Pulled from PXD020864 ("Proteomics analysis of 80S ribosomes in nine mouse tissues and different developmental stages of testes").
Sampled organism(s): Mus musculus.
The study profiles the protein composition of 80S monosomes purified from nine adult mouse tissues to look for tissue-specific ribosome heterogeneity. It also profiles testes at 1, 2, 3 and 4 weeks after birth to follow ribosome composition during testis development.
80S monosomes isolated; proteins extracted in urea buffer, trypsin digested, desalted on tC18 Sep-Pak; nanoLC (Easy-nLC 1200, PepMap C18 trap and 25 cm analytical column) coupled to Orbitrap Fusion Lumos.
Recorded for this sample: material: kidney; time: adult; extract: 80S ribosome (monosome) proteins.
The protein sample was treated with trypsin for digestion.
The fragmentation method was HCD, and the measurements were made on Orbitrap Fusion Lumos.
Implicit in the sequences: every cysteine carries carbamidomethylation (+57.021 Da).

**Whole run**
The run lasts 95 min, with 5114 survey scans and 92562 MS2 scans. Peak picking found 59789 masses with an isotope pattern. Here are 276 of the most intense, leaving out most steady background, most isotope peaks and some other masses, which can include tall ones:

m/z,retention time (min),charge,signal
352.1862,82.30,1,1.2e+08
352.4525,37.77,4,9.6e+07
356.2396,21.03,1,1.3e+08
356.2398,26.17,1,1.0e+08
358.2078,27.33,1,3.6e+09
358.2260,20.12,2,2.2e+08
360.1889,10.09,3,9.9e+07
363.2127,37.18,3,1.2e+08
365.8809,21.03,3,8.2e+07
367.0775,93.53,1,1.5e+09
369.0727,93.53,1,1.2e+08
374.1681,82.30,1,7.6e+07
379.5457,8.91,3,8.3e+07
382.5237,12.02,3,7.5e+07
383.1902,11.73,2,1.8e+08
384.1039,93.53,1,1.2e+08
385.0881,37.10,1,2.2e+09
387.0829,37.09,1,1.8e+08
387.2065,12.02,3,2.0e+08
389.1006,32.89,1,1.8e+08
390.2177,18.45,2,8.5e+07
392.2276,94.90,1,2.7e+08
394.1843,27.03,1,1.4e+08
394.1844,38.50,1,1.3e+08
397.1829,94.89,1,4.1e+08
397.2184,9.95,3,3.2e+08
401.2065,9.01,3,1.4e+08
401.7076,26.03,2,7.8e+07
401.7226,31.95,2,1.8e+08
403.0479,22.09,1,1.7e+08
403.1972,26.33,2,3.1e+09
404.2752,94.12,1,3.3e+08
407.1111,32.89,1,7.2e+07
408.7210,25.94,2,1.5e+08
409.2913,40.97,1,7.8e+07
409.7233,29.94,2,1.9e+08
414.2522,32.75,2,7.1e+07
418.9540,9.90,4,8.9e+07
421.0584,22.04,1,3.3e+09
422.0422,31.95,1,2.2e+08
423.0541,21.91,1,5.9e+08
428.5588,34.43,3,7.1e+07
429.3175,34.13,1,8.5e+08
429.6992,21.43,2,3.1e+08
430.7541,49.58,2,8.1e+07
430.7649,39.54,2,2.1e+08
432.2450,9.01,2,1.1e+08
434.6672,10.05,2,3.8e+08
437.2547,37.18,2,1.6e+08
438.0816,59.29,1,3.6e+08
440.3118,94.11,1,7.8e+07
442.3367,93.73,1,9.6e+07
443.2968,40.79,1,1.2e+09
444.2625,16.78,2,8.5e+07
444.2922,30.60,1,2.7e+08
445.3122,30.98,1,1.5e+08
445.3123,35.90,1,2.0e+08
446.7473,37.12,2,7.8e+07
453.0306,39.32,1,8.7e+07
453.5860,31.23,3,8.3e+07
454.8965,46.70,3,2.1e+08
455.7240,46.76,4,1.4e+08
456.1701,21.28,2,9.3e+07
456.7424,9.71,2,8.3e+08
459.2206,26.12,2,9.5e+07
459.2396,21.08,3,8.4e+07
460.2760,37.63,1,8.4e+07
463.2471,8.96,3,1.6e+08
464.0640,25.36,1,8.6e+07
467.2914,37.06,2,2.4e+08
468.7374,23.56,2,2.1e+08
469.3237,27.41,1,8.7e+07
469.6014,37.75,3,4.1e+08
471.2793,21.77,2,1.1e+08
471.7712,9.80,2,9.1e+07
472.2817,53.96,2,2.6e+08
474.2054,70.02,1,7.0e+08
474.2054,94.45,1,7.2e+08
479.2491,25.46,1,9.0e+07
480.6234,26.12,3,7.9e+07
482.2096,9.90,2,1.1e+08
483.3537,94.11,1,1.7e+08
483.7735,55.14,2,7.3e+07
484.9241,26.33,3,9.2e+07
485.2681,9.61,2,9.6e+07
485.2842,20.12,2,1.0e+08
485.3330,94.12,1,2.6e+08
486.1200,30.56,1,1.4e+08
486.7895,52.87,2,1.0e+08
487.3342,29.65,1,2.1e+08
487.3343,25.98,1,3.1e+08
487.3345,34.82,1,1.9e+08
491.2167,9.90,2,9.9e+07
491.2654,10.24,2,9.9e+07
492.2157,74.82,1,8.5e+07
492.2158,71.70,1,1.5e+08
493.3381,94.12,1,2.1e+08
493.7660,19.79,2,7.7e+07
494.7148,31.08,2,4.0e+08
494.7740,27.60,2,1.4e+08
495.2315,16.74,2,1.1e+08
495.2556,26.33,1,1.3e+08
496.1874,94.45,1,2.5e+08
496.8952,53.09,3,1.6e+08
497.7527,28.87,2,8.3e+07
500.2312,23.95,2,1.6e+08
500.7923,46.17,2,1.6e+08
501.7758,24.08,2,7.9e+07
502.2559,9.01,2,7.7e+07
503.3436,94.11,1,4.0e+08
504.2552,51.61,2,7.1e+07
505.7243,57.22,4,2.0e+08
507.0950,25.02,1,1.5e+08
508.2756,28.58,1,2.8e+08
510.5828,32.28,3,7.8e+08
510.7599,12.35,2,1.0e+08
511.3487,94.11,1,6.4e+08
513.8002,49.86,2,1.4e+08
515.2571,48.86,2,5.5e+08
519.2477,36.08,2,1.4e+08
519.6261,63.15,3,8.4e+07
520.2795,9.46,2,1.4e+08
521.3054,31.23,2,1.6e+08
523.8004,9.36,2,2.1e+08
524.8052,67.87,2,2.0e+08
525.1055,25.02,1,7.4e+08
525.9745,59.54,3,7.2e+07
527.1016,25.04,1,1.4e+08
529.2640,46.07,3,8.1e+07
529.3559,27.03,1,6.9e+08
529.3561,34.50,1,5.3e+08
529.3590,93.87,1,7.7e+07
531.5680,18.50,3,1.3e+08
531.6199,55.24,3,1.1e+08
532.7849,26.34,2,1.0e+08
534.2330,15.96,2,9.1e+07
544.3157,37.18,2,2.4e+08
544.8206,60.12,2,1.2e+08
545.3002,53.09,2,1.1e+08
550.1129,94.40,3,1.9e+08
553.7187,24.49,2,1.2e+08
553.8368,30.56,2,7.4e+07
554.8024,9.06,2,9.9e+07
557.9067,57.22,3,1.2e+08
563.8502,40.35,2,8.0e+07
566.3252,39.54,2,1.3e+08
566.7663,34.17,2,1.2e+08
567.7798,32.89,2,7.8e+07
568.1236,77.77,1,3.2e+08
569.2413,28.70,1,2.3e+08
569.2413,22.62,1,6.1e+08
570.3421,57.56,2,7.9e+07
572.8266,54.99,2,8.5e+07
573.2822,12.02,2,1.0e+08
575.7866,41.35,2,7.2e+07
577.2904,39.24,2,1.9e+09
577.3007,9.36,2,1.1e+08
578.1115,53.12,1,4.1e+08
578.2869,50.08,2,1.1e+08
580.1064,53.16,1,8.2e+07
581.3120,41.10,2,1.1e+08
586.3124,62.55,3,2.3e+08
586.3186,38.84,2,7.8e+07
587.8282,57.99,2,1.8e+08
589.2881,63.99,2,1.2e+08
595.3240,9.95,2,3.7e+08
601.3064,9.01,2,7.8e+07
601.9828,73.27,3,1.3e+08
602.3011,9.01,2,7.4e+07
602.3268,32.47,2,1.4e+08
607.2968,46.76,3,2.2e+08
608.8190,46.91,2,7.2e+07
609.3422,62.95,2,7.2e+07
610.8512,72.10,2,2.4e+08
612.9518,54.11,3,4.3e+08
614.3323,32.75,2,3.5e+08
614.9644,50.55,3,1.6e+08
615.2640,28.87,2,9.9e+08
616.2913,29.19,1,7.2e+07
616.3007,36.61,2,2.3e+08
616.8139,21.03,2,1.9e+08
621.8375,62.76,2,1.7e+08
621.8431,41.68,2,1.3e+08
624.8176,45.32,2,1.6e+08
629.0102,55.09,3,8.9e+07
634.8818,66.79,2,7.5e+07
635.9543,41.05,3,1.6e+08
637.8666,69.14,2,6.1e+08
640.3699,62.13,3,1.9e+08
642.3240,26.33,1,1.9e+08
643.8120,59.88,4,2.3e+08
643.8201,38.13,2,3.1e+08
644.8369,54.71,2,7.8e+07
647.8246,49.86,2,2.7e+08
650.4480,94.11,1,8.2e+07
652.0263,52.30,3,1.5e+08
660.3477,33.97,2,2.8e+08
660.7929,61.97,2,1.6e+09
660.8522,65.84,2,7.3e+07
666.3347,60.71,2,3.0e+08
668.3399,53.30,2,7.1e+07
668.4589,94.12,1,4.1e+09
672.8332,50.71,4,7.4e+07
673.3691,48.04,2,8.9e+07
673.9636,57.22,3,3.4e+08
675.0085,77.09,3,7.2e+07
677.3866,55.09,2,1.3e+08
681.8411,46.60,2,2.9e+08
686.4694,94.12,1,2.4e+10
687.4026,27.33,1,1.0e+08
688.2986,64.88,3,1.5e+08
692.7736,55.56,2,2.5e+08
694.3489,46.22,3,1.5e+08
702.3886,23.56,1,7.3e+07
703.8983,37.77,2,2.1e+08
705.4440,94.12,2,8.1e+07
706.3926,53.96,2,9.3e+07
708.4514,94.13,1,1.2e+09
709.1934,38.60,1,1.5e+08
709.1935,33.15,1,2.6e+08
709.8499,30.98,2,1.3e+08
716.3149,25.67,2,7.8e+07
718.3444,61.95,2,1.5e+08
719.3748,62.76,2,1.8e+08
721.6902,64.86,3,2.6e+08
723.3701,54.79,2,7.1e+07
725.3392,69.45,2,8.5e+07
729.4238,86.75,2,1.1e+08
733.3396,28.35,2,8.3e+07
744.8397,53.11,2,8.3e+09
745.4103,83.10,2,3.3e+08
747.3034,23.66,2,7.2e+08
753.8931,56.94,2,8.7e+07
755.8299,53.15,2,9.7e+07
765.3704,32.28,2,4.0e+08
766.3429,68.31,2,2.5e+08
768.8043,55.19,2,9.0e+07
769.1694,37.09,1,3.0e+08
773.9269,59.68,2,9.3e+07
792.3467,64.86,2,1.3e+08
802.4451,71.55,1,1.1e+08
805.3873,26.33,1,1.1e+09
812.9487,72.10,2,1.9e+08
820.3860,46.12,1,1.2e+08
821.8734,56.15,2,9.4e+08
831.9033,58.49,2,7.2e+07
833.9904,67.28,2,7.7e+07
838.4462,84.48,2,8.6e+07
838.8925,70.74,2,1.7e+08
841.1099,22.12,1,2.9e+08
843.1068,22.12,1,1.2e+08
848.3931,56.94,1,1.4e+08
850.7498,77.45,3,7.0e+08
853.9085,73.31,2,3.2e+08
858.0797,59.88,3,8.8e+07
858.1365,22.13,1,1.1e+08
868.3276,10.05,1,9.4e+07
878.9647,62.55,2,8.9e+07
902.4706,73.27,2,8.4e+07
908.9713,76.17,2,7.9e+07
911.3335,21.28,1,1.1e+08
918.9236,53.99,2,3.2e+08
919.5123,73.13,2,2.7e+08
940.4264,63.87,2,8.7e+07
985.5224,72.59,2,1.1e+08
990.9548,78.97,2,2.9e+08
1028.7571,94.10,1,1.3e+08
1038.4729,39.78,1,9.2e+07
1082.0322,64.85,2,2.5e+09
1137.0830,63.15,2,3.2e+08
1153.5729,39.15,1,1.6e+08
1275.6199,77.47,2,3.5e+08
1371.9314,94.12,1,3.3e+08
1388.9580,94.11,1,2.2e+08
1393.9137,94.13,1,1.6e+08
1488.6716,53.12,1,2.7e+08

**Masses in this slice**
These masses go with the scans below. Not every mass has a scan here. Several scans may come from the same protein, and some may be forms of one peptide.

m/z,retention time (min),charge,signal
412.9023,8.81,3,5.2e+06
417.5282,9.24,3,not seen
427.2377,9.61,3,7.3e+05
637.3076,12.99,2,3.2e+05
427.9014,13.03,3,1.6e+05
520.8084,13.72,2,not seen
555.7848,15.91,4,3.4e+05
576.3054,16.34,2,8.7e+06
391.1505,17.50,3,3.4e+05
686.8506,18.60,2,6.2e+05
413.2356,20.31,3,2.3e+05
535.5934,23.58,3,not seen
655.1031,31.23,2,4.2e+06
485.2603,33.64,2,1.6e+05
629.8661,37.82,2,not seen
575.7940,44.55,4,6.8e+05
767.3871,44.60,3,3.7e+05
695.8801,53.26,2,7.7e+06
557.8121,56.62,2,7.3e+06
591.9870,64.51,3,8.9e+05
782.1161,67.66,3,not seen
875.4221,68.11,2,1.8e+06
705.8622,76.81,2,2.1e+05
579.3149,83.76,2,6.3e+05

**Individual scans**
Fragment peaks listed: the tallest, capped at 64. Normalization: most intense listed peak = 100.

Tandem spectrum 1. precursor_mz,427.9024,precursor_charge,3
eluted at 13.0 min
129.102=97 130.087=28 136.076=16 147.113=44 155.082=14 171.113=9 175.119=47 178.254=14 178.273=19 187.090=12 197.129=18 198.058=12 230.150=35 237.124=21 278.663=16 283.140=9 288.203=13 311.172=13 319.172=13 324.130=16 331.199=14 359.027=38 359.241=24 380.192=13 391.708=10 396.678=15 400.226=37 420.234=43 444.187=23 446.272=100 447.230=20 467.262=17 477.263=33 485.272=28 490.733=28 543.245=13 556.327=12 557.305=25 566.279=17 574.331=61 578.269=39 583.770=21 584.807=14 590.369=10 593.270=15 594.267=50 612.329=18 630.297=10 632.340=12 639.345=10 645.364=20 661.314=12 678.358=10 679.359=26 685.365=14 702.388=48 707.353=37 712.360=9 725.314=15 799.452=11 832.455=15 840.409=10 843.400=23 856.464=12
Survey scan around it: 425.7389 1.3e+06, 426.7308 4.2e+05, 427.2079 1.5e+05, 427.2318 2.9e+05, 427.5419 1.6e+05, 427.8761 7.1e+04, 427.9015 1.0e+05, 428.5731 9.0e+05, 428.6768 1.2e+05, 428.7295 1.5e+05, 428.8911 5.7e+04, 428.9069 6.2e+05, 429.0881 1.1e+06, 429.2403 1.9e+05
Fragment matches: 175.119 [y1] | 288.203 [y2] | 702.388 [y5] | 799.452 [y6] | 400.226 [y6(2+)] | 856.464 [y7] | 477.263 [y8(2+)] | 685.365 [y5-NH3] | 391.708 [y6-NH3(2+)] | 311.172 [b3-H2O] | 230.150 [a2]
Top candidate: KEAPGPREELR - high, 99%
Source protein: Atrophin-1 (Atn1, O35126)
Probable co-eluting peptide: TKTPGPGAQSALR [z=3] - 331.199 [b3] | 359.241 [y3] | 446.272 [y4] | 485.272 [b5] | 574.331 [y5] | 639.345 [b7] | 645.364 [y6]

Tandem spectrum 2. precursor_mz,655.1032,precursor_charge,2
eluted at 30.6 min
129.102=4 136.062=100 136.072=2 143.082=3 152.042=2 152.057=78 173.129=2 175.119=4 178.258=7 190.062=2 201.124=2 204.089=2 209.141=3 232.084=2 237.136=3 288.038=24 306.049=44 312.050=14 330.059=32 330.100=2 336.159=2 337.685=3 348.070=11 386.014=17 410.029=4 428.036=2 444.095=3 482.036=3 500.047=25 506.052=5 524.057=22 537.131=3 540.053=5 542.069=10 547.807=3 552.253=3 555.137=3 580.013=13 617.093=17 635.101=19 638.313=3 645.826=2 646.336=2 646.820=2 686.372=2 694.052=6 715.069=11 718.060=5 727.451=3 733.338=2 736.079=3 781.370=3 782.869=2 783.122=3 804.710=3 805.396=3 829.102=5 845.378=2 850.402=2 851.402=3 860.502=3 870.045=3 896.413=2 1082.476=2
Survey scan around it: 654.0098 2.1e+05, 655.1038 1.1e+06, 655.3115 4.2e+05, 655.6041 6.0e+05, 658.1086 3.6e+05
Fragment matches: nothing assigned
Top candidate: unidentified

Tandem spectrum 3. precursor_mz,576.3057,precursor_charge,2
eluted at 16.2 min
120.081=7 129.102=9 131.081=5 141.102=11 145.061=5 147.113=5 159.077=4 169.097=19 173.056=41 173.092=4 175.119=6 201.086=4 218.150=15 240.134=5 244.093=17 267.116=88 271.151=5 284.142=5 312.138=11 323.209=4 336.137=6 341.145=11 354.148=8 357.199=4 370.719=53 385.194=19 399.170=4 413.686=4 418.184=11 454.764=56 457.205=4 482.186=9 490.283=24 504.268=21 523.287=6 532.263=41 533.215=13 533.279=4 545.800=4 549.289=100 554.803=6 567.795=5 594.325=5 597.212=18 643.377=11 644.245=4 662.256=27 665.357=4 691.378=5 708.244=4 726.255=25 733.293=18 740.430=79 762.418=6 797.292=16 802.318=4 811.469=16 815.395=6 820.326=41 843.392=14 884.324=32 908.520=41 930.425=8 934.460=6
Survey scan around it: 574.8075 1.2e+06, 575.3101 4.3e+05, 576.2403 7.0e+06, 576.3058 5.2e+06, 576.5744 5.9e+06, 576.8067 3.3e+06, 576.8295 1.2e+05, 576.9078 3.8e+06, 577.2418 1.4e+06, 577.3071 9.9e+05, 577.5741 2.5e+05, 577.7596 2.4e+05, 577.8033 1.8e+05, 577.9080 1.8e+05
Fragment matches: 147.113 [y1] | 218.150 [y2] | 643.377 [y6] | 740.430 [y7] | 370.719 [y7(2+)] | 811.469 [y8] | 908.520 [y9] | 454.764 [y9(2+)] | 490.283 [y10(2+)] | 173.056 [b1] | 244.093 [b2] | 341.145 [b3] | 934.460 [b9] | 129.102 [y1-H2O] | 145.061 [a1] | 567.795 [prec-NH3(2+)] | 240.134 [int. APA] | 323.209 [int. PPK] | 523.287 [int. PPKAE] | 594.325 [int. PPKAEA]
Top candidate: [Carbamyl]-EAPAPPKAEAK - fairly high, 90%
Source protein: Large ribosomal subunit protein uL23 (Rpl23a, P62751)

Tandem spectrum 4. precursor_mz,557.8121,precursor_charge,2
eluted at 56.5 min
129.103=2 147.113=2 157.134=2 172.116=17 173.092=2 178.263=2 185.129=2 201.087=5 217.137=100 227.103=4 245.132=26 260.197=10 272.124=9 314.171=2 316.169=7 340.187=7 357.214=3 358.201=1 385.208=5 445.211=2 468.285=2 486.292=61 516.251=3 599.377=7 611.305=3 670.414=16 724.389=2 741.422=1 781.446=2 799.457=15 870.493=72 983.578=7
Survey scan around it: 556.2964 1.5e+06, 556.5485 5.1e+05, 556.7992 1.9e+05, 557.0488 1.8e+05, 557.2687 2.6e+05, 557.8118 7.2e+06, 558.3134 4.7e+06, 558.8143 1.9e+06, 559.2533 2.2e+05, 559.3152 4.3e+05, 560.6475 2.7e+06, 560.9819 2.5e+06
Fragment matches: 147.113 [y1] | 260.197 [y2] | 486.292 [y4] | 599.377 [y5] | 670.414 [y6] | 799.457 [y7] | 870.493 [y8] | 983.578 [y9] | 245.132 [b2] | 316.169 [b3] | 445.211 [b4] | 516.251 [b5] | 129.103 [y1-H2O] | 468.285 [y4-H2O] | 781.446 [y7-H2O] | 217.137 [a2] | 157.134 [int. IA-CO] | 173.092 [int. AE-CO] | 185.129 [int. IA] | 201.087 [int. AE] | 227.103 [int. PE] | 272.124 [int. AEA] | 314.171 [int. IAE] | 340.187 [int. IPE] | 385.208 [int. IAEA]
Top candidate: MIAEAIPELK - high, 99%
Source protein: Malate dehydrogenase, mitochondrial (Mdh2, P08249)

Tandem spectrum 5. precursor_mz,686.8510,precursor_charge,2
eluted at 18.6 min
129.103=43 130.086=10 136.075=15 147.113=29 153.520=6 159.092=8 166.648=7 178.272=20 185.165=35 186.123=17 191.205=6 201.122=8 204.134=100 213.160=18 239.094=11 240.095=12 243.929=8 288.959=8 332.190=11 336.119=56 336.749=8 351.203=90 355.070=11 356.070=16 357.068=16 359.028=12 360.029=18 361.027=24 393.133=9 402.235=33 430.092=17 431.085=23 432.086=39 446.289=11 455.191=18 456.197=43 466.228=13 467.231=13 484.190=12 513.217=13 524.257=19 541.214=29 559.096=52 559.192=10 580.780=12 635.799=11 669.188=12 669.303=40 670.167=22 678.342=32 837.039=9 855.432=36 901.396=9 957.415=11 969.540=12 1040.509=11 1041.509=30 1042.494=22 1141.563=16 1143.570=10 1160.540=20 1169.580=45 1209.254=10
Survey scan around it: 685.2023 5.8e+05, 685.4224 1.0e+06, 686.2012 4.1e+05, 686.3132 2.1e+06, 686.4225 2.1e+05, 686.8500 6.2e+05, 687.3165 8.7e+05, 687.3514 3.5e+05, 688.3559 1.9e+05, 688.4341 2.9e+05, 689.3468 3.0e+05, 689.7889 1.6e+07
Fragment matches: 147.113 [y1] | 204.134 [y2] | 332.190 [y3] | 1160.540 [y9] | 580.780 [y9(2+)] | 213.160 [b2] | 855.432 [b7] | 1041.509 [b8] | 1169.580 [b9] | 129.103 [y1-H2O] | 130.086 [y1-NH3] | 186.123 [y2-H2O] | 185.165 [a2] | 678.342 [prec-NH3(2+)] | 159.092 [imm(W)]
Top candidate: LVNERNEWQGK - high, 99%
Source protein: Golgin subfamily A member 2 (Golga2, Q921M4)

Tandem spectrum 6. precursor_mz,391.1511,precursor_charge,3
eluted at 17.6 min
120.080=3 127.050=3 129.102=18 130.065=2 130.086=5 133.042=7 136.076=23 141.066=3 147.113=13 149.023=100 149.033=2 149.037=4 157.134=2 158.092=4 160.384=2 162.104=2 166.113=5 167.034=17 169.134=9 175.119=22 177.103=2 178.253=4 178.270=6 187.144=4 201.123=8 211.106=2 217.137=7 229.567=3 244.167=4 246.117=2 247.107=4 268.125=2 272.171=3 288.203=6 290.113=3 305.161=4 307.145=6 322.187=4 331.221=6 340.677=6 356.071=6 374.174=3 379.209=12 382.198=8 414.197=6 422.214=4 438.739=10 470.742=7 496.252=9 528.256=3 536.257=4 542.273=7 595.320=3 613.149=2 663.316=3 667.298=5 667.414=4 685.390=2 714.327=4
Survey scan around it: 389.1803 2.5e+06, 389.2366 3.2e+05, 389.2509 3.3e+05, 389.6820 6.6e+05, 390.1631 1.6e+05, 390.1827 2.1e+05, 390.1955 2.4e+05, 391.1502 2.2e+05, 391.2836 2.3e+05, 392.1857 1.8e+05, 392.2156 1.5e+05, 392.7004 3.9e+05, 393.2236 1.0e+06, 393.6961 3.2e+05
Fragment matches: 175.119 [y1] | 322.187 [y2] | 379.209 [y3] | 542.273 [y4] | 714.327 [y6] | 229.567 [b3(2+)] | 158.092 [y1-NH3] | 305.161 [y2-NH3] | 133.042 [a1] | 120.080 [imm(F)] | 136.076 [imm(Y)]
Top candidate: CCHGDYGFR - high, 99%
Source protein: Complement C1q tumor necrosis factor-related protein 3 (C1qtnf3, Q9ES30)

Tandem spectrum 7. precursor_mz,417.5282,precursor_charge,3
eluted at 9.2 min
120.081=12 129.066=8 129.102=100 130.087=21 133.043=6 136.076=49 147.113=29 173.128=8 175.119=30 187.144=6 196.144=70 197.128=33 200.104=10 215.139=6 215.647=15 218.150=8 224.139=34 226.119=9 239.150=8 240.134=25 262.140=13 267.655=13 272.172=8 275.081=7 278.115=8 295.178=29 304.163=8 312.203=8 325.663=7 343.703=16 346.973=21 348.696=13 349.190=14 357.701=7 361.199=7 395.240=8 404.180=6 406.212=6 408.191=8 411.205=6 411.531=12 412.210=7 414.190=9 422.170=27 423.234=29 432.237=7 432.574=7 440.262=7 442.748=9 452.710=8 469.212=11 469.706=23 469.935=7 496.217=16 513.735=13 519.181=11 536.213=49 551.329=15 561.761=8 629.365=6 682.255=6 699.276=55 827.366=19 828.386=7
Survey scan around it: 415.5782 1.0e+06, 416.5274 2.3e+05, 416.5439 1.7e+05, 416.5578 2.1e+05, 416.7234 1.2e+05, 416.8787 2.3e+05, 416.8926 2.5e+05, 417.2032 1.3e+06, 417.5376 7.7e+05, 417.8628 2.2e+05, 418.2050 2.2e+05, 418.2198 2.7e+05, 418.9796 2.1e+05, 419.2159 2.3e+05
Fragment matches: 147.113 [y1] | 262.140 [y2] | 422.170 [y3] | 536.213 [y4] | 699.276 [y5] | 827.366 [y6] | 414.190 [y6(2+)] | 513.735 [y8(2+)] | 129.102 [y1-H2O] | 130.087 [y1-NH3] | 519.181 [y4-NH3] | 682.255 [y5-NH3] | 469.212 [y7-H2O(2+)] | 469.706 [y7-NH3(2+)] | 561.761 [y9-NH3(2+)] | 406.212 [b4-H2O] | 267.655 [b5-H2O(2+)] | 349.190 [b6-H2O(2+)] | 197.128 [a2] | 411.531 [prec-H2O(3+)] | 133.043 [imm(C(cam))] | 136.076 [imm(Y)]
Top candidate: [Gln->pyro-Glu]-QLAQKYNCDK - fairly high, 90%
Source protein: Ubiquitin-ribosomal protein eL40 fusion protein (Uba52, P62984)

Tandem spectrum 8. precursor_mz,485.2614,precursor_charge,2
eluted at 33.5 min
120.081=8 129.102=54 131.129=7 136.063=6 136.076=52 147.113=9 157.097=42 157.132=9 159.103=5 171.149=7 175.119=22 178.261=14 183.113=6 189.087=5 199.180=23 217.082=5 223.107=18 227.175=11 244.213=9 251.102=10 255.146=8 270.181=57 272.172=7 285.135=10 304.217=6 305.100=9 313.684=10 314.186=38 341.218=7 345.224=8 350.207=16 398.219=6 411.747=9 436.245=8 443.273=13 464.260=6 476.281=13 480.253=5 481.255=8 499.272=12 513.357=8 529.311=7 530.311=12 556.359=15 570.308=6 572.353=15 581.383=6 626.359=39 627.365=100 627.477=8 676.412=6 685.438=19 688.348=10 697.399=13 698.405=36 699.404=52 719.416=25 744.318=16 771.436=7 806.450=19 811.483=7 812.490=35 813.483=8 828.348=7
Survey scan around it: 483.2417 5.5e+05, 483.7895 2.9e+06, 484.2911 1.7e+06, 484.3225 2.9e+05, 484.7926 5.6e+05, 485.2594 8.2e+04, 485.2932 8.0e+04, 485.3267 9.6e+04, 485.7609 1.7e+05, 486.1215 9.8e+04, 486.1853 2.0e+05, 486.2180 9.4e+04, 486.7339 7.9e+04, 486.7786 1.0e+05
Fragment matches: 175.119 [y1] | 272.172 [y2] | 443.273 [y3] | 556.359 [y4] | 719.416 [y5] | 806.450 [y6] | 251.102 [b2] | 255.146 [y2-NH3] | 223.107 [a2] | 136.076 [imm(Y)]
Top candidate: YSYLK[Carbamyl]PR - medium, 75% or something unlisted - very low, 25%
Source protein: ATP synthase F(0) complex subunit e, mitochondrial (Atp5me, Q06185), if the peptide is right

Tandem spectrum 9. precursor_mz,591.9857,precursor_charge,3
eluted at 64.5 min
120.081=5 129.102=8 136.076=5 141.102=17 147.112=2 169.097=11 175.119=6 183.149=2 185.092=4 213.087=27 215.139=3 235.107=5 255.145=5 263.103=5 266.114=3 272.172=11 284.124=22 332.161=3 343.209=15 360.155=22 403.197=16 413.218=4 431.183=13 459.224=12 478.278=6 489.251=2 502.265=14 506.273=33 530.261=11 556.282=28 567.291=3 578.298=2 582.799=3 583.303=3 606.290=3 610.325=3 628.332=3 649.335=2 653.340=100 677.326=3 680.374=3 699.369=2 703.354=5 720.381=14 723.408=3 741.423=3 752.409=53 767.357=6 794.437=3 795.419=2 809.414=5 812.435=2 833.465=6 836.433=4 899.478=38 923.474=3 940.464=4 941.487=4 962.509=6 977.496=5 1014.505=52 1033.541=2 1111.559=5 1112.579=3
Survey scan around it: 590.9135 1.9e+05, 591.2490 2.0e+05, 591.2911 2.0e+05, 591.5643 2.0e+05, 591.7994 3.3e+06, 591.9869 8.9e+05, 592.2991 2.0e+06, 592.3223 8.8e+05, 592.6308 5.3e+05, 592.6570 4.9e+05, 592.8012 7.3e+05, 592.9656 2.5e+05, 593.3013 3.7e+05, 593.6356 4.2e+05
Fragment matches: 175.119 [y1] | 478.278 [y4] | 720.381 [y6] | 833.465 [y7] | 962.509 [y8] | 1033.541 [y9] | 628.332 [b5] | 741.423 [b6] | 941.487 [b8] | 703.354 [y6-NH3] | 610.325 [b5-H2O] | 723.408 [b6-H2O] | 794.437 [b7-H2O] | 795.419 [b7-NH3] | 215.139 [a2] | 120.081 [imm(F)]
Top candidate: ELKEQLAELQNGFVR - fairly high, 90%
Source protein: Golgin subfamily A member 2 (Golga2, Q921M4)
Probable co-eluting peptide: APDFVFYAPR [z=2] - 169.097 [b2] | 272.172 [y2] | 284.124 [b3] | 343.209 [y3] | 506.273 [y4] | 530.261 [b5] | 653.340 [y5] | 752.409 [y6] | 899.478 [y7] | 1014.505 [y8] | 1111.559 [y9]

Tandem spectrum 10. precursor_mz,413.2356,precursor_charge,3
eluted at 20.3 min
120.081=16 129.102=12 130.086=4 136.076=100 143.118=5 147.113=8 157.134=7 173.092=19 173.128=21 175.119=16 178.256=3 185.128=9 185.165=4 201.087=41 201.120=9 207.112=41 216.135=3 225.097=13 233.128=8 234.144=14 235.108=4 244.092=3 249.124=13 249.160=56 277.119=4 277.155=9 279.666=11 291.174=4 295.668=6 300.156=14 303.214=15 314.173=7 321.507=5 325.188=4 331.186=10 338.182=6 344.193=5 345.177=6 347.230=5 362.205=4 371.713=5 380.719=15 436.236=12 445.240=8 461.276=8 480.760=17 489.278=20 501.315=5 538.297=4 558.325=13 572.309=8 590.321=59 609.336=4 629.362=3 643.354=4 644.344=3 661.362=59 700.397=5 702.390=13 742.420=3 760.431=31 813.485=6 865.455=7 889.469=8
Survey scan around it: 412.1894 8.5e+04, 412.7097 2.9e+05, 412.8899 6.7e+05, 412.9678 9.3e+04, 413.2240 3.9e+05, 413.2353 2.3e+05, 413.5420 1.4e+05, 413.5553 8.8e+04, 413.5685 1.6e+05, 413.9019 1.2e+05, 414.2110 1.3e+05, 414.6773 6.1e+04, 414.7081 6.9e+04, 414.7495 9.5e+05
Fragment matches: 147.113 [y1] | 234.144 [y2] | 362.205 [y3] | 461.276 [y4] | 558.325 [y5] | 279.666 [y5(2+)] | 629.362 [y6] | 700.397 [y7] | 813.485 [y8] | 201.120 [b2] | 538.297 [b5] | 609.336 [b6] | 129.102 [y1-H2O] | 130.086 [y1-NH3] | 216.135 [y2-H2O] | 344.193 [y3-H2O] | 345.177 [y3-NH3] | 173.092 [y3-NH3(2+)] | 173.128 [a2]
Top candidate: SLSHLAAPVQSK - high, 99%
Source protein: Golgin subfamily A member 2 (Golga2, Q921M4)
Probable co-eluting peptide: YLAEVATGEKR [z=3] - 175.119 [y1] | 277.155 [b2] | 303.214 [y2] | 489.278 [y4] | 590.321 [y5] | 661.362 [y6] | 760.431 [y7] | 889.469 [y8]

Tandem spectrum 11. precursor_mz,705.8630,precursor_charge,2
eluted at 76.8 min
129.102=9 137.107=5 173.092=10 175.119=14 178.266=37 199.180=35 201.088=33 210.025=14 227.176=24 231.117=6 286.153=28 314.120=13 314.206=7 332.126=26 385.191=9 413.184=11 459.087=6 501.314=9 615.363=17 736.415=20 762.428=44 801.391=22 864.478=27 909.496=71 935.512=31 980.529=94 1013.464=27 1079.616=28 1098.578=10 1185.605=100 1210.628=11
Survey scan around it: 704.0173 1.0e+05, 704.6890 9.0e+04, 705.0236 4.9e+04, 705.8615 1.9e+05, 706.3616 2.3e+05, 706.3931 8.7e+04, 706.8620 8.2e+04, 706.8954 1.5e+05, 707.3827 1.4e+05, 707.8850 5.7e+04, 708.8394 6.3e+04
Fragment matches: 175.119 [y1] | 501.314 [y5] | 615.363 [y6] | 762.428 [y7] | 909.496 [y8] | 980.529 [y9] | 1079.616 [y10] | 1210.628 [y11] | 201.088 [b2] | 332.126 [b3] | 314.120 [b3-H2O] | 413.184 [b4-H2O] | 173.092 [a2] | 231.117 [int. MV]
Top candidate: EAMVAFFNAAIAR - high, 99%
Source protein: Golgin subfamily A member 2 (Golga2, Q921M4)
Probable co-eluting peptide: IISYAQGFMLLR [z=2] - 227.176 [b2] | 314.206 [b3] | 736.415 [y6] | 864.478 [y7] | 935.512 [y8] | 1098.578 [y9] | 1185.605 [y10]

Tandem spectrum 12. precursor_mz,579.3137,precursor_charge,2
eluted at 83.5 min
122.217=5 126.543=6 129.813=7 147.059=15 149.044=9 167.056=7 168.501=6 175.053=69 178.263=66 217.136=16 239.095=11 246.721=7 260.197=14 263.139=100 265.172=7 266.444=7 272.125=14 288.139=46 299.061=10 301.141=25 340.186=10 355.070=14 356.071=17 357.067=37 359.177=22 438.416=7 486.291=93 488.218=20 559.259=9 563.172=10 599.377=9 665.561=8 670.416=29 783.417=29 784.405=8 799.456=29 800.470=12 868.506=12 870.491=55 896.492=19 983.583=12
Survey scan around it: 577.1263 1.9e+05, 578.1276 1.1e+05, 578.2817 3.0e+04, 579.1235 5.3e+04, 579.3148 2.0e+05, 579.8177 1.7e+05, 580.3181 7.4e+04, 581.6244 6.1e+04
Against scan 4, the neutral mass is about 43.00 Da heavier. Shared peaks include scan 4's y2, y4, y5, y6, y7, y8 and y9. Moved by the same mass: that scan's b2 to 288.139, b3 to 359.177, b4 to 488.218, b5 to 559.259.
Fragment matches: 260.197 [y2] | 486.291 [y4] | 599.377 [y5] | 670.416 [y6] | 799.456 [y7] | 870.491 [y8] | 983.583 [y9] | 175.053 [b1] | 288.139 [b2] | 359.177 [b3] | 488.218 [b4] | 559.259 [b5] | 147.059 [a1] | 272.125 [int. AEA] | 340.186 [int. IPE]
Top candidate: [Carbamyl]-MIAEAIPELK - fairly high, 90%
Source protein: Malate dehydrogenase, mitochondrial (Mdh2, P08249)

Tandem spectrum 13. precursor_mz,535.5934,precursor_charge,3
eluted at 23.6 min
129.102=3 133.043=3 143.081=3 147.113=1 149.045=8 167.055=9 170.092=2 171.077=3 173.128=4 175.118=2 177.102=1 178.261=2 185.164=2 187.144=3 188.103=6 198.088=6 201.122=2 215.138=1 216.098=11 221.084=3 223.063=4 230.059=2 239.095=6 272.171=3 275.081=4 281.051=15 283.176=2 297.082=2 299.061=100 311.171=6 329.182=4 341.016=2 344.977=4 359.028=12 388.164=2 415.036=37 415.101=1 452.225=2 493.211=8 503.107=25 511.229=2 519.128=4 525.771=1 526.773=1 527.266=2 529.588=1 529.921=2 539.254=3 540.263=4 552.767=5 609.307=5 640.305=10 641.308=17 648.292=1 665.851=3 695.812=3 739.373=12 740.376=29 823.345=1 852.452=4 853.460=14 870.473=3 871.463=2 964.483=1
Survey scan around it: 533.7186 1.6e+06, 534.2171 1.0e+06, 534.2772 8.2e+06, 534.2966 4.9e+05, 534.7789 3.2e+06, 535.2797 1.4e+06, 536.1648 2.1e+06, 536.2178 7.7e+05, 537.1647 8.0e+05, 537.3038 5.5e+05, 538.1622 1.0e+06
Fragment matches: 147.113 [y1] | 511.229 [y4] | 648.292 [y5] | 552.767 [y9(2+)] | 609.307 [y10(2+)] | 665.851 [y11(2+)] | 275.081 [b2] | 388.164 [b3] | 129.102 [y1-H2O] | 641.308 [b11-NH3(2+)] | 133.043 [a1] | 529.588 [prec-H2O(3+)] | 529.921 [prec-NH3(3+)]
Top candidate: CNLLAEKQHGFCK - fairly high, 90%
Source protein: Alpha-2-HS-glycoprotein (Ahsg, P29699)
Probable co-eluting peptide: NTIVTSYNR [z=2] - 175.118 [y1] | 216.098 [b2] | 329.182 [b3] | 452.225 [y3] | 539.254 [y4] | 640.305 [y5] | 739.373 [y6] | 852.452 [y7]

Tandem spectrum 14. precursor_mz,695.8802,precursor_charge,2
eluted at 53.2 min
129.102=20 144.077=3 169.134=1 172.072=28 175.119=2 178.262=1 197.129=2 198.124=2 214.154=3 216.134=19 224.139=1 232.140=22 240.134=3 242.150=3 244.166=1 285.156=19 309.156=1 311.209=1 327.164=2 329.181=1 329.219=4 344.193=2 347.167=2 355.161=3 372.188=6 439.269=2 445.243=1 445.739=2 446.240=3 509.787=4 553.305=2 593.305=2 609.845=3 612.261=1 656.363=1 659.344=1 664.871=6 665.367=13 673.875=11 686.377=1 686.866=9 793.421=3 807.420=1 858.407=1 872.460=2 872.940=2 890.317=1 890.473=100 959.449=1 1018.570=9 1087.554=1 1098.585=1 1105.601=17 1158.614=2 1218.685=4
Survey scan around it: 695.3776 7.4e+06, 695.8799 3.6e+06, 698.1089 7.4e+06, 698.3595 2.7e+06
Fragment matches: 175.119 [y1] | 232.140 [y2] | 344.193 [b3] | 1158.614 [b11] | 240.134 [b2-NH3] | 327.164 [b3-NH3] | 686.377 [prec-H2O(2+)] | 686.866 [prec-NH3(2+)]
Top candidate: KQSFAPSTPLTGR via the M+1 peak - low, 55% or something unlisted - low, 45%
Source protein: Retinoblastoma-like protein 1 (Rbl1, Q8CCD4), if the peptide is right

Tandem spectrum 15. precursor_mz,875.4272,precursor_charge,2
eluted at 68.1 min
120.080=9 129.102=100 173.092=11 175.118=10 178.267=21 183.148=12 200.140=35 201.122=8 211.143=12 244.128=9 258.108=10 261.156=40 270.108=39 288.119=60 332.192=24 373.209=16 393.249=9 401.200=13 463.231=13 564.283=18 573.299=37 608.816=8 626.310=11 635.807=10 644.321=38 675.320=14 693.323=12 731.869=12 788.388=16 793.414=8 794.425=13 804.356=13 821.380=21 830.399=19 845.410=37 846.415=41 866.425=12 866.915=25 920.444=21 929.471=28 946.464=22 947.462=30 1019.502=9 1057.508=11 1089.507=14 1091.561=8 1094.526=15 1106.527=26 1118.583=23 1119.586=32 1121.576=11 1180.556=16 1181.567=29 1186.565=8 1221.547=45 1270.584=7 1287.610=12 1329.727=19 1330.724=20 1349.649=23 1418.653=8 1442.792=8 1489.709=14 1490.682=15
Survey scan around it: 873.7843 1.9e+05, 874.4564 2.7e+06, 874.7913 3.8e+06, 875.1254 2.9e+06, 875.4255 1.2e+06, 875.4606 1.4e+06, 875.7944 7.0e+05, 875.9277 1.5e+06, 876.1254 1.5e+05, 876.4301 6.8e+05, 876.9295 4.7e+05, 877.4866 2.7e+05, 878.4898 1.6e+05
Fragment matches: 261.156 [y2] | 332.192 [y3] | 463.231 [y4] | 564.283 [y5] | 693.323 [y6] | 821.380 [y7] | 920.444 [y8] | 1106.527 [y9] | 1221.547 [y10] | 1349.649 [y11] | 675.320 [y11(2+)] | 731.869 [y12(2+)] | 173.092 [b2] | 288.119 [b3] | 401.200 [b4] | 644.321 [b6] | 830.399 [b7] | 929.471 [b8] | 1186.565 [b10] | 1287.610 [b11] | 1418.653 [b12] | 1489.709 [b13] | 244.128 [y2-NH3] | 804.356 [y7-NH3] | 1089.507 [y9-NH3] | 270.108 [b3-H2O] | 626.310 [b6-H2O] | 1270.584 [b11-NH3] | 635.807 [b11-NH3(2+)] | 373.209 [a4] | 866.425 [prec-H2O(2+)] | 866.915 [prec-NH3(2+)] | 200.140 [int. AK] | 258.108 [int. QE]
Top candidate: ATDLKDWVQETMAKN - high, 99%
Source protein: Haptoglobin (Hp, Q61646)
Probable co-eluting peptide: VGEALVSHPEVPLISFTGSQPTAER [z=3] - 175.118 [y1] | 573.299 [y5] | 788.388 [y7] | 793.414 [b8] | 845.410 [y8] | 1118.583 [b11] | 1180.556 [y11]

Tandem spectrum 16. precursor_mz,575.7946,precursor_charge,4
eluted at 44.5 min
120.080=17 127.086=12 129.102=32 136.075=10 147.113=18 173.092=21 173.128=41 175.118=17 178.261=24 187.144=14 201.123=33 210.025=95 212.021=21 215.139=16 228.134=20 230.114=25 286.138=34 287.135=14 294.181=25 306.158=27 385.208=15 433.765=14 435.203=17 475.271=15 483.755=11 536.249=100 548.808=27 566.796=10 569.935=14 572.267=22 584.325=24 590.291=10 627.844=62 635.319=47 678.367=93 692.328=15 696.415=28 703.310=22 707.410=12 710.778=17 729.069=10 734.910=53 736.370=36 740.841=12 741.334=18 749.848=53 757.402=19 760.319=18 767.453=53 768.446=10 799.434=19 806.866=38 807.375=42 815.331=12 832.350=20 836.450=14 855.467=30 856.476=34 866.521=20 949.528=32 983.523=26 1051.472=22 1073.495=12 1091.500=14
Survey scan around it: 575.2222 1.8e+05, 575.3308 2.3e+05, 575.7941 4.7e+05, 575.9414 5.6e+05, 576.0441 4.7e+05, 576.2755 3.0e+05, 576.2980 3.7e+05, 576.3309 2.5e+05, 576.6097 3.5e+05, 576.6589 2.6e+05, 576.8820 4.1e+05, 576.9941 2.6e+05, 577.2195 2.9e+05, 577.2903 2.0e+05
Fragment matches: 147.113 [y1] | 855.467 [y7] | 983.523 [y8] | 548.808 [y9(2+)] | 584.325 [y10(2+)] | 627.844 [y11(2+)] | 678.367 [y12(2+)] | 734.910 [y13(2+)] | 799.434 [y14(2+)] | 215.139 [b2] | 572.267 [b5] | 703.310 [b6] | 832.350 [b7] | 129.102 [y1-H2O] | 483.755 [y8-NH3(2+)] | 815.331 [b7-NH3] | 187.144 [a2]
Top candidate: LTNENMEITSALQSEQHVKK - high, 99%
Source protein: Golgin subfamily A member 2 (Golga2, Q921M4)
Probable co-eluting peptide: LNDGFKDEATVTEMR [z=3] - 175.118 [y1] | 228.134 [b2] | 306.158 [y2] | 435.203 [y3] | 536.249 [y4] | 635.319 [y5] | 736.370 [y6] | 1051.472 [y9] | 1091.500 [b10]

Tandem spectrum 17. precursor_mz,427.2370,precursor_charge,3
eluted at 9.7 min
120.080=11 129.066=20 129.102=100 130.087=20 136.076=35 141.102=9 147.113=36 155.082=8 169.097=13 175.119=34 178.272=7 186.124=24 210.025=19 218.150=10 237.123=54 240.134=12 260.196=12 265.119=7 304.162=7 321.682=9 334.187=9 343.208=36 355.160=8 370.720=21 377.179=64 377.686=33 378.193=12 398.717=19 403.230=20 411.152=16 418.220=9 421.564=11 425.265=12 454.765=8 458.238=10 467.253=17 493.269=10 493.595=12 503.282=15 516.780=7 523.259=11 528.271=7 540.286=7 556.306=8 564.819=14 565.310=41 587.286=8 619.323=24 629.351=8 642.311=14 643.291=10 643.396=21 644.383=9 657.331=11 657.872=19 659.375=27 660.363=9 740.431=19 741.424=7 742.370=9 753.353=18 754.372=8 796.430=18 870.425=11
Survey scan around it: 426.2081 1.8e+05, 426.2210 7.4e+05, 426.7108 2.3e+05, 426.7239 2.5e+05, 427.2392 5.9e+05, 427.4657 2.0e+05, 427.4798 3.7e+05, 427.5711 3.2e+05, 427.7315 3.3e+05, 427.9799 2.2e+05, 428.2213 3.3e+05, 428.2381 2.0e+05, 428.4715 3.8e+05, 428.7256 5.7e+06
Fragment matches: 147.113 [y1] | 218.150 [y2] | 740.431 [y7] | 370.720 [y7(2+)] | 454.765 [y9(2+)] | 129.102 [y1-H2O] | 130.087 [y1-NH3] | 355.160 [b3-NH3] | 619.323 [b6-H2O] | 421.564 [prec-NH3(3+)]
Top candidate: K[Carbamyl]EAPAPPKAEAK - very low, 20% or [Carbamyl]-KEAPAPPKAEAK - very low, 10% or something unlisted - medium, 70%
Source protein: Large ribosomal subunit protein uL23 (Rpl23a, P62751), if the peptide is right

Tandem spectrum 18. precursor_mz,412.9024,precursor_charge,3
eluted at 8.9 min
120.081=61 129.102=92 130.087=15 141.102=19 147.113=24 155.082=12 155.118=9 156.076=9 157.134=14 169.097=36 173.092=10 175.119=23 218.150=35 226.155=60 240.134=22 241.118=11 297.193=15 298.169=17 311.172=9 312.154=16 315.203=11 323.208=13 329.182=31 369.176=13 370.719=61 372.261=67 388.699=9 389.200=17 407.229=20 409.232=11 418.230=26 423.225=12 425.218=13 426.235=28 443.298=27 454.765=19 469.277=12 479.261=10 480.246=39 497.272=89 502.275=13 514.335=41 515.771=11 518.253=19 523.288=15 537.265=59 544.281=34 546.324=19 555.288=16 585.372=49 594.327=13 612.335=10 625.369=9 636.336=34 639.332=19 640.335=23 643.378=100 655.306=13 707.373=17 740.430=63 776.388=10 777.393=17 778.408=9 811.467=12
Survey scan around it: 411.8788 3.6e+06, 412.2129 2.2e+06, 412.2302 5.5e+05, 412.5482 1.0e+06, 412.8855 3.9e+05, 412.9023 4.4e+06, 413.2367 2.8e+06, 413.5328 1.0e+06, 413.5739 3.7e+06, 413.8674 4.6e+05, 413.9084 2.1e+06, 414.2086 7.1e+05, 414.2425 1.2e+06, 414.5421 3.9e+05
Against scan 3, this peptide measures about 85.09 Da heavier. Recurring here: scan 3's y1, y2, y6, y7, y7(2+), y8 and y9(2+). Moved by the same mass: scan 3's b2 to 329.182 (b3 here), b3 to 426.235 (b4 here).
Fragment matches: 147.113 [y1] | 218.150 [y2] | 418.230 [y4] | 546.324 [y5] | 643.378 [y6] | 740.430 [y7] | 370.719 [y7(2+)] | 811.467 [y8] | 454.765 [y9(2+)] | 329.182 [b3] | 426.235 [b4] | 497.272 [b5] | 594.327 [b6] | 129.102 [y1-H2O] | 130.087 [y1-NH3] | 625.369 [y6-H2O] | 240.134 [b2-H2O] | 241.118 [b2-NH3] | 311.172 [b3-H2O] | 312.154 [b3-NH3] | 479.261 [b5-H2O] | 480.246 [b5-NH3] | 469.277 [a5] | 407.229 [prec-NH3(3+)] | 141.102 [int. AP-CO] | 169.097 [int. AP] | 226.155 [int. PK] | 297.193 [int. PKA] | 323.208 [int. PPK] | 369.176 [int. EAPA] | 523.288 [int. PPKAE]
Top candidate: KEAPAPPKAEAK - high, 99%
Source protein: Large ribosomal subunit protein uL23 (Rpl23a, P62751)

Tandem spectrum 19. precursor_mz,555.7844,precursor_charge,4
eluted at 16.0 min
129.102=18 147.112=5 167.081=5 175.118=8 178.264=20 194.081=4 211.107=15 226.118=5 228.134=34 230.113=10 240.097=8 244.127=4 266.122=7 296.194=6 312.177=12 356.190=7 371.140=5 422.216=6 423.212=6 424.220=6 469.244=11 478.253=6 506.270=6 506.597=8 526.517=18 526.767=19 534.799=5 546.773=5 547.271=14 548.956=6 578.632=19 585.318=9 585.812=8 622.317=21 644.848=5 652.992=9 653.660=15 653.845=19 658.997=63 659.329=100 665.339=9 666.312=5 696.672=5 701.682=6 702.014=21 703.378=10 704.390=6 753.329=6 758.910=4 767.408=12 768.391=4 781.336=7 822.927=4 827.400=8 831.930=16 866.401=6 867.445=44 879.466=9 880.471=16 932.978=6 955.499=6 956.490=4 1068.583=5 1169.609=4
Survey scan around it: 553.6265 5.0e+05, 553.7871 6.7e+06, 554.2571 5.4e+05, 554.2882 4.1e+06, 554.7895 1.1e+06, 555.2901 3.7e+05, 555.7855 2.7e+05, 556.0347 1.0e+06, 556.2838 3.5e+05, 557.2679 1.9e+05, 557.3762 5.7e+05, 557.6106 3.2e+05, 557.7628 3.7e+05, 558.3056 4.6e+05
Fragment matches: 175.118 [y1] | 312.177 [y2] | 827.400 [y6] | 955.499 [y7] | 478.253 [y7(2+)] | 1068.583 [y8] | 534.799 [y8(2+)] | 1169.609 [y9] | 585.318 [y9(2+)] | 653.845 [y10(2+)] | 703.378 [y11(2+)] | 767.408 [y12(2+)] | 831.930 [y13(2+)] | 867.445 [y14(2+)] | 578.632 [y14(3+)] | 932.978 [y15(2+)] | 622.317 [y15(3+)] | 228.134 [b2] | 356.190 [b3] | 423.212 [y3-H2O] | 469.244 [y7-H2O(2+)] | 644.848 [y10-H2O(2+)] | 758.910 [y12-NH3(2+)] | 822.927 [y13-H2O(2+)] | 211.107 [b2-NH3]
Top candidate: VQQMAEQVHTLKEEKEHR - high, 99%
Source protein: Golgin subfamily A member 2 (Golga2, Q921M4)

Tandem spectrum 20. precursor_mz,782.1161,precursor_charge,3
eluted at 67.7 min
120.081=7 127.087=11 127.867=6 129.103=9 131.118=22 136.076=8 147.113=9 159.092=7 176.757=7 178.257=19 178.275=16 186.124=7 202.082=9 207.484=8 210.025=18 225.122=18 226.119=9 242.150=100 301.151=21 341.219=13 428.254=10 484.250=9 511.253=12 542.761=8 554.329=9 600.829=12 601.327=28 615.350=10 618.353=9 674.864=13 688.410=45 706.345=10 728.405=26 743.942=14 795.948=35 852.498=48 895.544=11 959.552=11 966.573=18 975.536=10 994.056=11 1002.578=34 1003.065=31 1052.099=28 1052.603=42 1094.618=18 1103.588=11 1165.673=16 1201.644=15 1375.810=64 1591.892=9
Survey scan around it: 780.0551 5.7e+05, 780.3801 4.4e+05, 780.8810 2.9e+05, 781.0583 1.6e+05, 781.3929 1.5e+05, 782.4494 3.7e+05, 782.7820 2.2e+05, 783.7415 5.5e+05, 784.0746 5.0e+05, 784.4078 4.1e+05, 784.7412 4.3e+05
Fragment matches: 147.113 [y1] | 484.250 [y4] | 895.544 [y8] | 966.573 [y9] | 1094.618 [y10] | 1165.673 [y11] | 1375.810 [y13] | 688.410 [y13(2+)] | 795.948 [y15(2+)] | 852.498 [y16(2+)] | 1002.578 [y19(2+)] | 1052.099 [y20(2+)] | 242.150 [b2] | 341.219 [b3] | 428.254 [b4] | 129.103 [y1-H2O] | 994.056 [y19-NH3(2+)] | 225.122 [b2-NH3] | 202.082 [int. SN] | 226.119 [int. QP] | 301.151 [int. VSN] | 1052.603 [y20(2+) M+1]
Top candidate: LQVSNVLSQPLAQAAVKLEHAK - high, 99%
Source protein: Dolichyl-diphosphooligosaccharide--protein glycosyltransferase subunit 2 (Rpn2, Q9DBG6)

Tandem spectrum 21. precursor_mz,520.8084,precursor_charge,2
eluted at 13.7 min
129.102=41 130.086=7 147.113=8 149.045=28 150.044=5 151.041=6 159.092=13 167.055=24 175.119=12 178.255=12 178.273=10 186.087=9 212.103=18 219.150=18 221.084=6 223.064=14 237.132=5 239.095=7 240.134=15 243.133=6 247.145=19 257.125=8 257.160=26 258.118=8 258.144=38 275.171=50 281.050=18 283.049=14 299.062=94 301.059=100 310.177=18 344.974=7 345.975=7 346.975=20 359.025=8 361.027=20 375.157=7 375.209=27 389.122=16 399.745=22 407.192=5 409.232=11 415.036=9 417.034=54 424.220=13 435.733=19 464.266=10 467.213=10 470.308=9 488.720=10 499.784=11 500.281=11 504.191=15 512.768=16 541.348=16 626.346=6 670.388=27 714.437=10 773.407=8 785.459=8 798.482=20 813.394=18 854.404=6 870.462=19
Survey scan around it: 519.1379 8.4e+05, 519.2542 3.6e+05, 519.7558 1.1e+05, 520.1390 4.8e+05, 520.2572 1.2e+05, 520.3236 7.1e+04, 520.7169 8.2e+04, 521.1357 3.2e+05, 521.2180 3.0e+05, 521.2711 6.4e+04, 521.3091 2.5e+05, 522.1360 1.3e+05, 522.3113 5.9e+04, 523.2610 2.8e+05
Fragment matches: 175.119 [y1] | 470.308 [y4] | 541.348 [y5] | 798.482 [y7] | 399.745 [y7(2+)] | 464.266 [y8(2+)] | 243.133 [b2]
Top candidate: LEKEAVVPR - fairly high, 90%
Source protein: Golgin subfamily A member 2 (Golga2, Q921M4)

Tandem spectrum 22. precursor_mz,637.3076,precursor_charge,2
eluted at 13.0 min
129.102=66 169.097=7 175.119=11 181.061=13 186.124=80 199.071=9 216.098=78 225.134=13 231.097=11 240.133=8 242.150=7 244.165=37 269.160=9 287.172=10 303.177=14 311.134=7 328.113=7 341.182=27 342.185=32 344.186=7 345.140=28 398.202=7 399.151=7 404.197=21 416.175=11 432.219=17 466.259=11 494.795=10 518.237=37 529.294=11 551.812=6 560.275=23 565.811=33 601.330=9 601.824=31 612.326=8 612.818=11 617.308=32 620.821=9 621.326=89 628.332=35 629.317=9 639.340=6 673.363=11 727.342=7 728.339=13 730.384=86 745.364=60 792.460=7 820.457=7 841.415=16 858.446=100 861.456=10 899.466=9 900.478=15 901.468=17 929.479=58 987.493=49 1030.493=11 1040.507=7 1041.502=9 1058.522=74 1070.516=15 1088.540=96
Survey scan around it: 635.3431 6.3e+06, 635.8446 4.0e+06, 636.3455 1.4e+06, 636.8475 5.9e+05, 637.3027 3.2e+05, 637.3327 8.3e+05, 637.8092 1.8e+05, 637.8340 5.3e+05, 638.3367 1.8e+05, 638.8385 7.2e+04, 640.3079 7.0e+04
Fragment matches: 175.119 [y1] | 303.177 [y2] | 432.219 [y3] | 560.275 [y4] | 673.363 [y5] | 730.384 [y6] | 858.446 [y7] | 929.479 [y8] | 1058.522 [y9] | 216.098 [b2] | 345.140 [b3] | 416.175 [b4] | 841.415 [y7-NH3] | 1040.507 [y9-H2O] | 1041.502 [y9-NH3] | 199.071 [b2-NH3] | 328.113 [b3-NH3] | 399.151 [b4-NH3]
Top candidate: SQEAQGLQEQR - high, 99%
Source protein: Golgin subfamily A member 2 (Golga2, Q921M4)
Probable co-eluting peptide: GKTEIQVNCPK [z=2] - 186.124 [b2] | 244.165 [y2] | 287.172 [b3] | 404.197 [y3] | 518.237 [y4] | 529.294 [b5] | 617.308 [y5] | 745.364 [y6] | 987.493 [y8] | 1030.493 [b9] | 1088.540 [y9]

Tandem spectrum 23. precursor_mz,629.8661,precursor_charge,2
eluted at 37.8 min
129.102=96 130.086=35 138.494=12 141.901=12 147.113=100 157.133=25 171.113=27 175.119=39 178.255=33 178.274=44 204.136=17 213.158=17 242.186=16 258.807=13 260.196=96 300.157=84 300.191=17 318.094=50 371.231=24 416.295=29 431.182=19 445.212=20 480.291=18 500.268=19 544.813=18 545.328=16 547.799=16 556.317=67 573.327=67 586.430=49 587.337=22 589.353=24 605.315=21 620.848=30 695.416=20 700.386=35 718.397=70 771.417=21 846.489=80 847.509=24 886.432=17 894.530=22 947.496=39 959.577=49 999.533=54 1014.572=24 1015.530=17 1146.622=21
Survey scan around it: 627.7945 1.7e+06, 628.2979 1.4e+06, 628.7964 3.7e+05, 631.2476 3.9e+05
Fragment matches: 147.113 [y1] | 260.196 [y2] | 589.353 [y5] | 718.397 [y6] | 846.489 [y7] | 959.577 [y8] | 480.291 [y8(2+)] | 544.813 [y9(2+)] | 573.327 [y10(2+)] | 171.113 [b2] | 300.157 [b3] | 771.417 [b7] | 999.533 [b9] | 500.268 [b9(2+)] | 129.102 [y1-H2O] | 130.086 [y1-NH3] | 242.186 [y2-H2O] | 371.231 [y3-H2O] | 700.386 [y6-H2O]
Top candidate: LGELKETVELK - high, 99%
Source protein: Golgin subfamily A member 2 (Golga2, Q921M4)

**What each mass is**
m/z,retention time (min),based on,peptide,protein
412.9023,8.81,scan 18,KEAPAPPKAEAK,Rpl23a
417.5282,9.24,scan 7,[Gln->pyro-Glu]-QLAQKYNCDK,Uba52
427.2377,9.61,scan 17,K[Carbamyl]EAPAPPKAEAK (only a guess),"Rpl23a, if the peptide is right"
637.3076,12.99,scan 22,SQEAQGLQEQR,Golga2
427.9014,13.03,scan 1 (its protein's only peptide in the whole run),KEAPGPREELR,Atn1 (rests on one peptide)
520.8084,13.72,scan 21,LEKEAVVPR,Golga2
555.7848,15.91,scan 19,VQQMAEQVHTLKEEKEHR,Golga2
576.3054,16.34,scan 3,[Carbamyl]-EAPAPPKAEAK,Rpl23a
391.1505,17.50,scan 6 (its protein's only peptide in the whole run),CCHGDYGFR,C1qtnf3 (rests on one peptide)
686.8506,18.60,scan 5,LVNERNEWQGK,Golga2
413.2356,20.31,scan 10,SLSHLAAPVQSK,Golga2
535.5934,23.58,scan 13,CNLLAEKQHGFCK,Ahsg
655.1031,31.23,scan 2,unknown,-
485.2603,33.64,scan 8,YSYLK[Carbamyl]PR (uncertain),"Atp5me, if the peptide is right"
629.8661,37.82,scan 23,LGELKETVELK,Golga2
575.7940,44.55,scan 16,LTNENMEITSALQSEQHVKK,Golga2
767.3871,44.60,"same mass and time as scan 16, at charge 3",LTNENMEITSALQSEQHVKK,Golga2
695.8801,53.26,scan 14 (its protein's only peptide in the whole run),KQSFAPSTPLTGR via the M+1 peak (uncertain),"Rbl1, if the peptide is right (rests on one peptide)"
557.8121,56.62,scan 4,MIAEAIPELK,Mdh2
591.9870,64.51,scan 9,ELKEQLAELQNGFVR,Golga2
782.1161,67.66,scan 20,LQVSNVLSQPLAQAAVKLEHAK,Rpn2
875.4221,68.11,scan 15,ATDLKDWVQETMAKN,Hp
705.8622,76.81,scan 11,EAMVAFFNAAIAR,Golga2
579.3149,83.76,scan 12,[Carbamyl]-MIAEAIPELK,Mdh2

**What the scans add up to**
- Scans 3 and 18: 2 peptides of Large ribosomal subunit protein uL23 (Rpl23a, P62751). These scans cover residues 7-18 of its 156 residues. Scan 17 may belong here too.
- Scans 5, 9, 10, 11, 16, 19, 21, 22 and 23: 9 peptides of Golgin subfamily A member 2 (Golga2, Q921M4). These scans cover residues 411-428, 544-578, 591-612, 731-743, 764-784 and 889-899 of its 999 residues.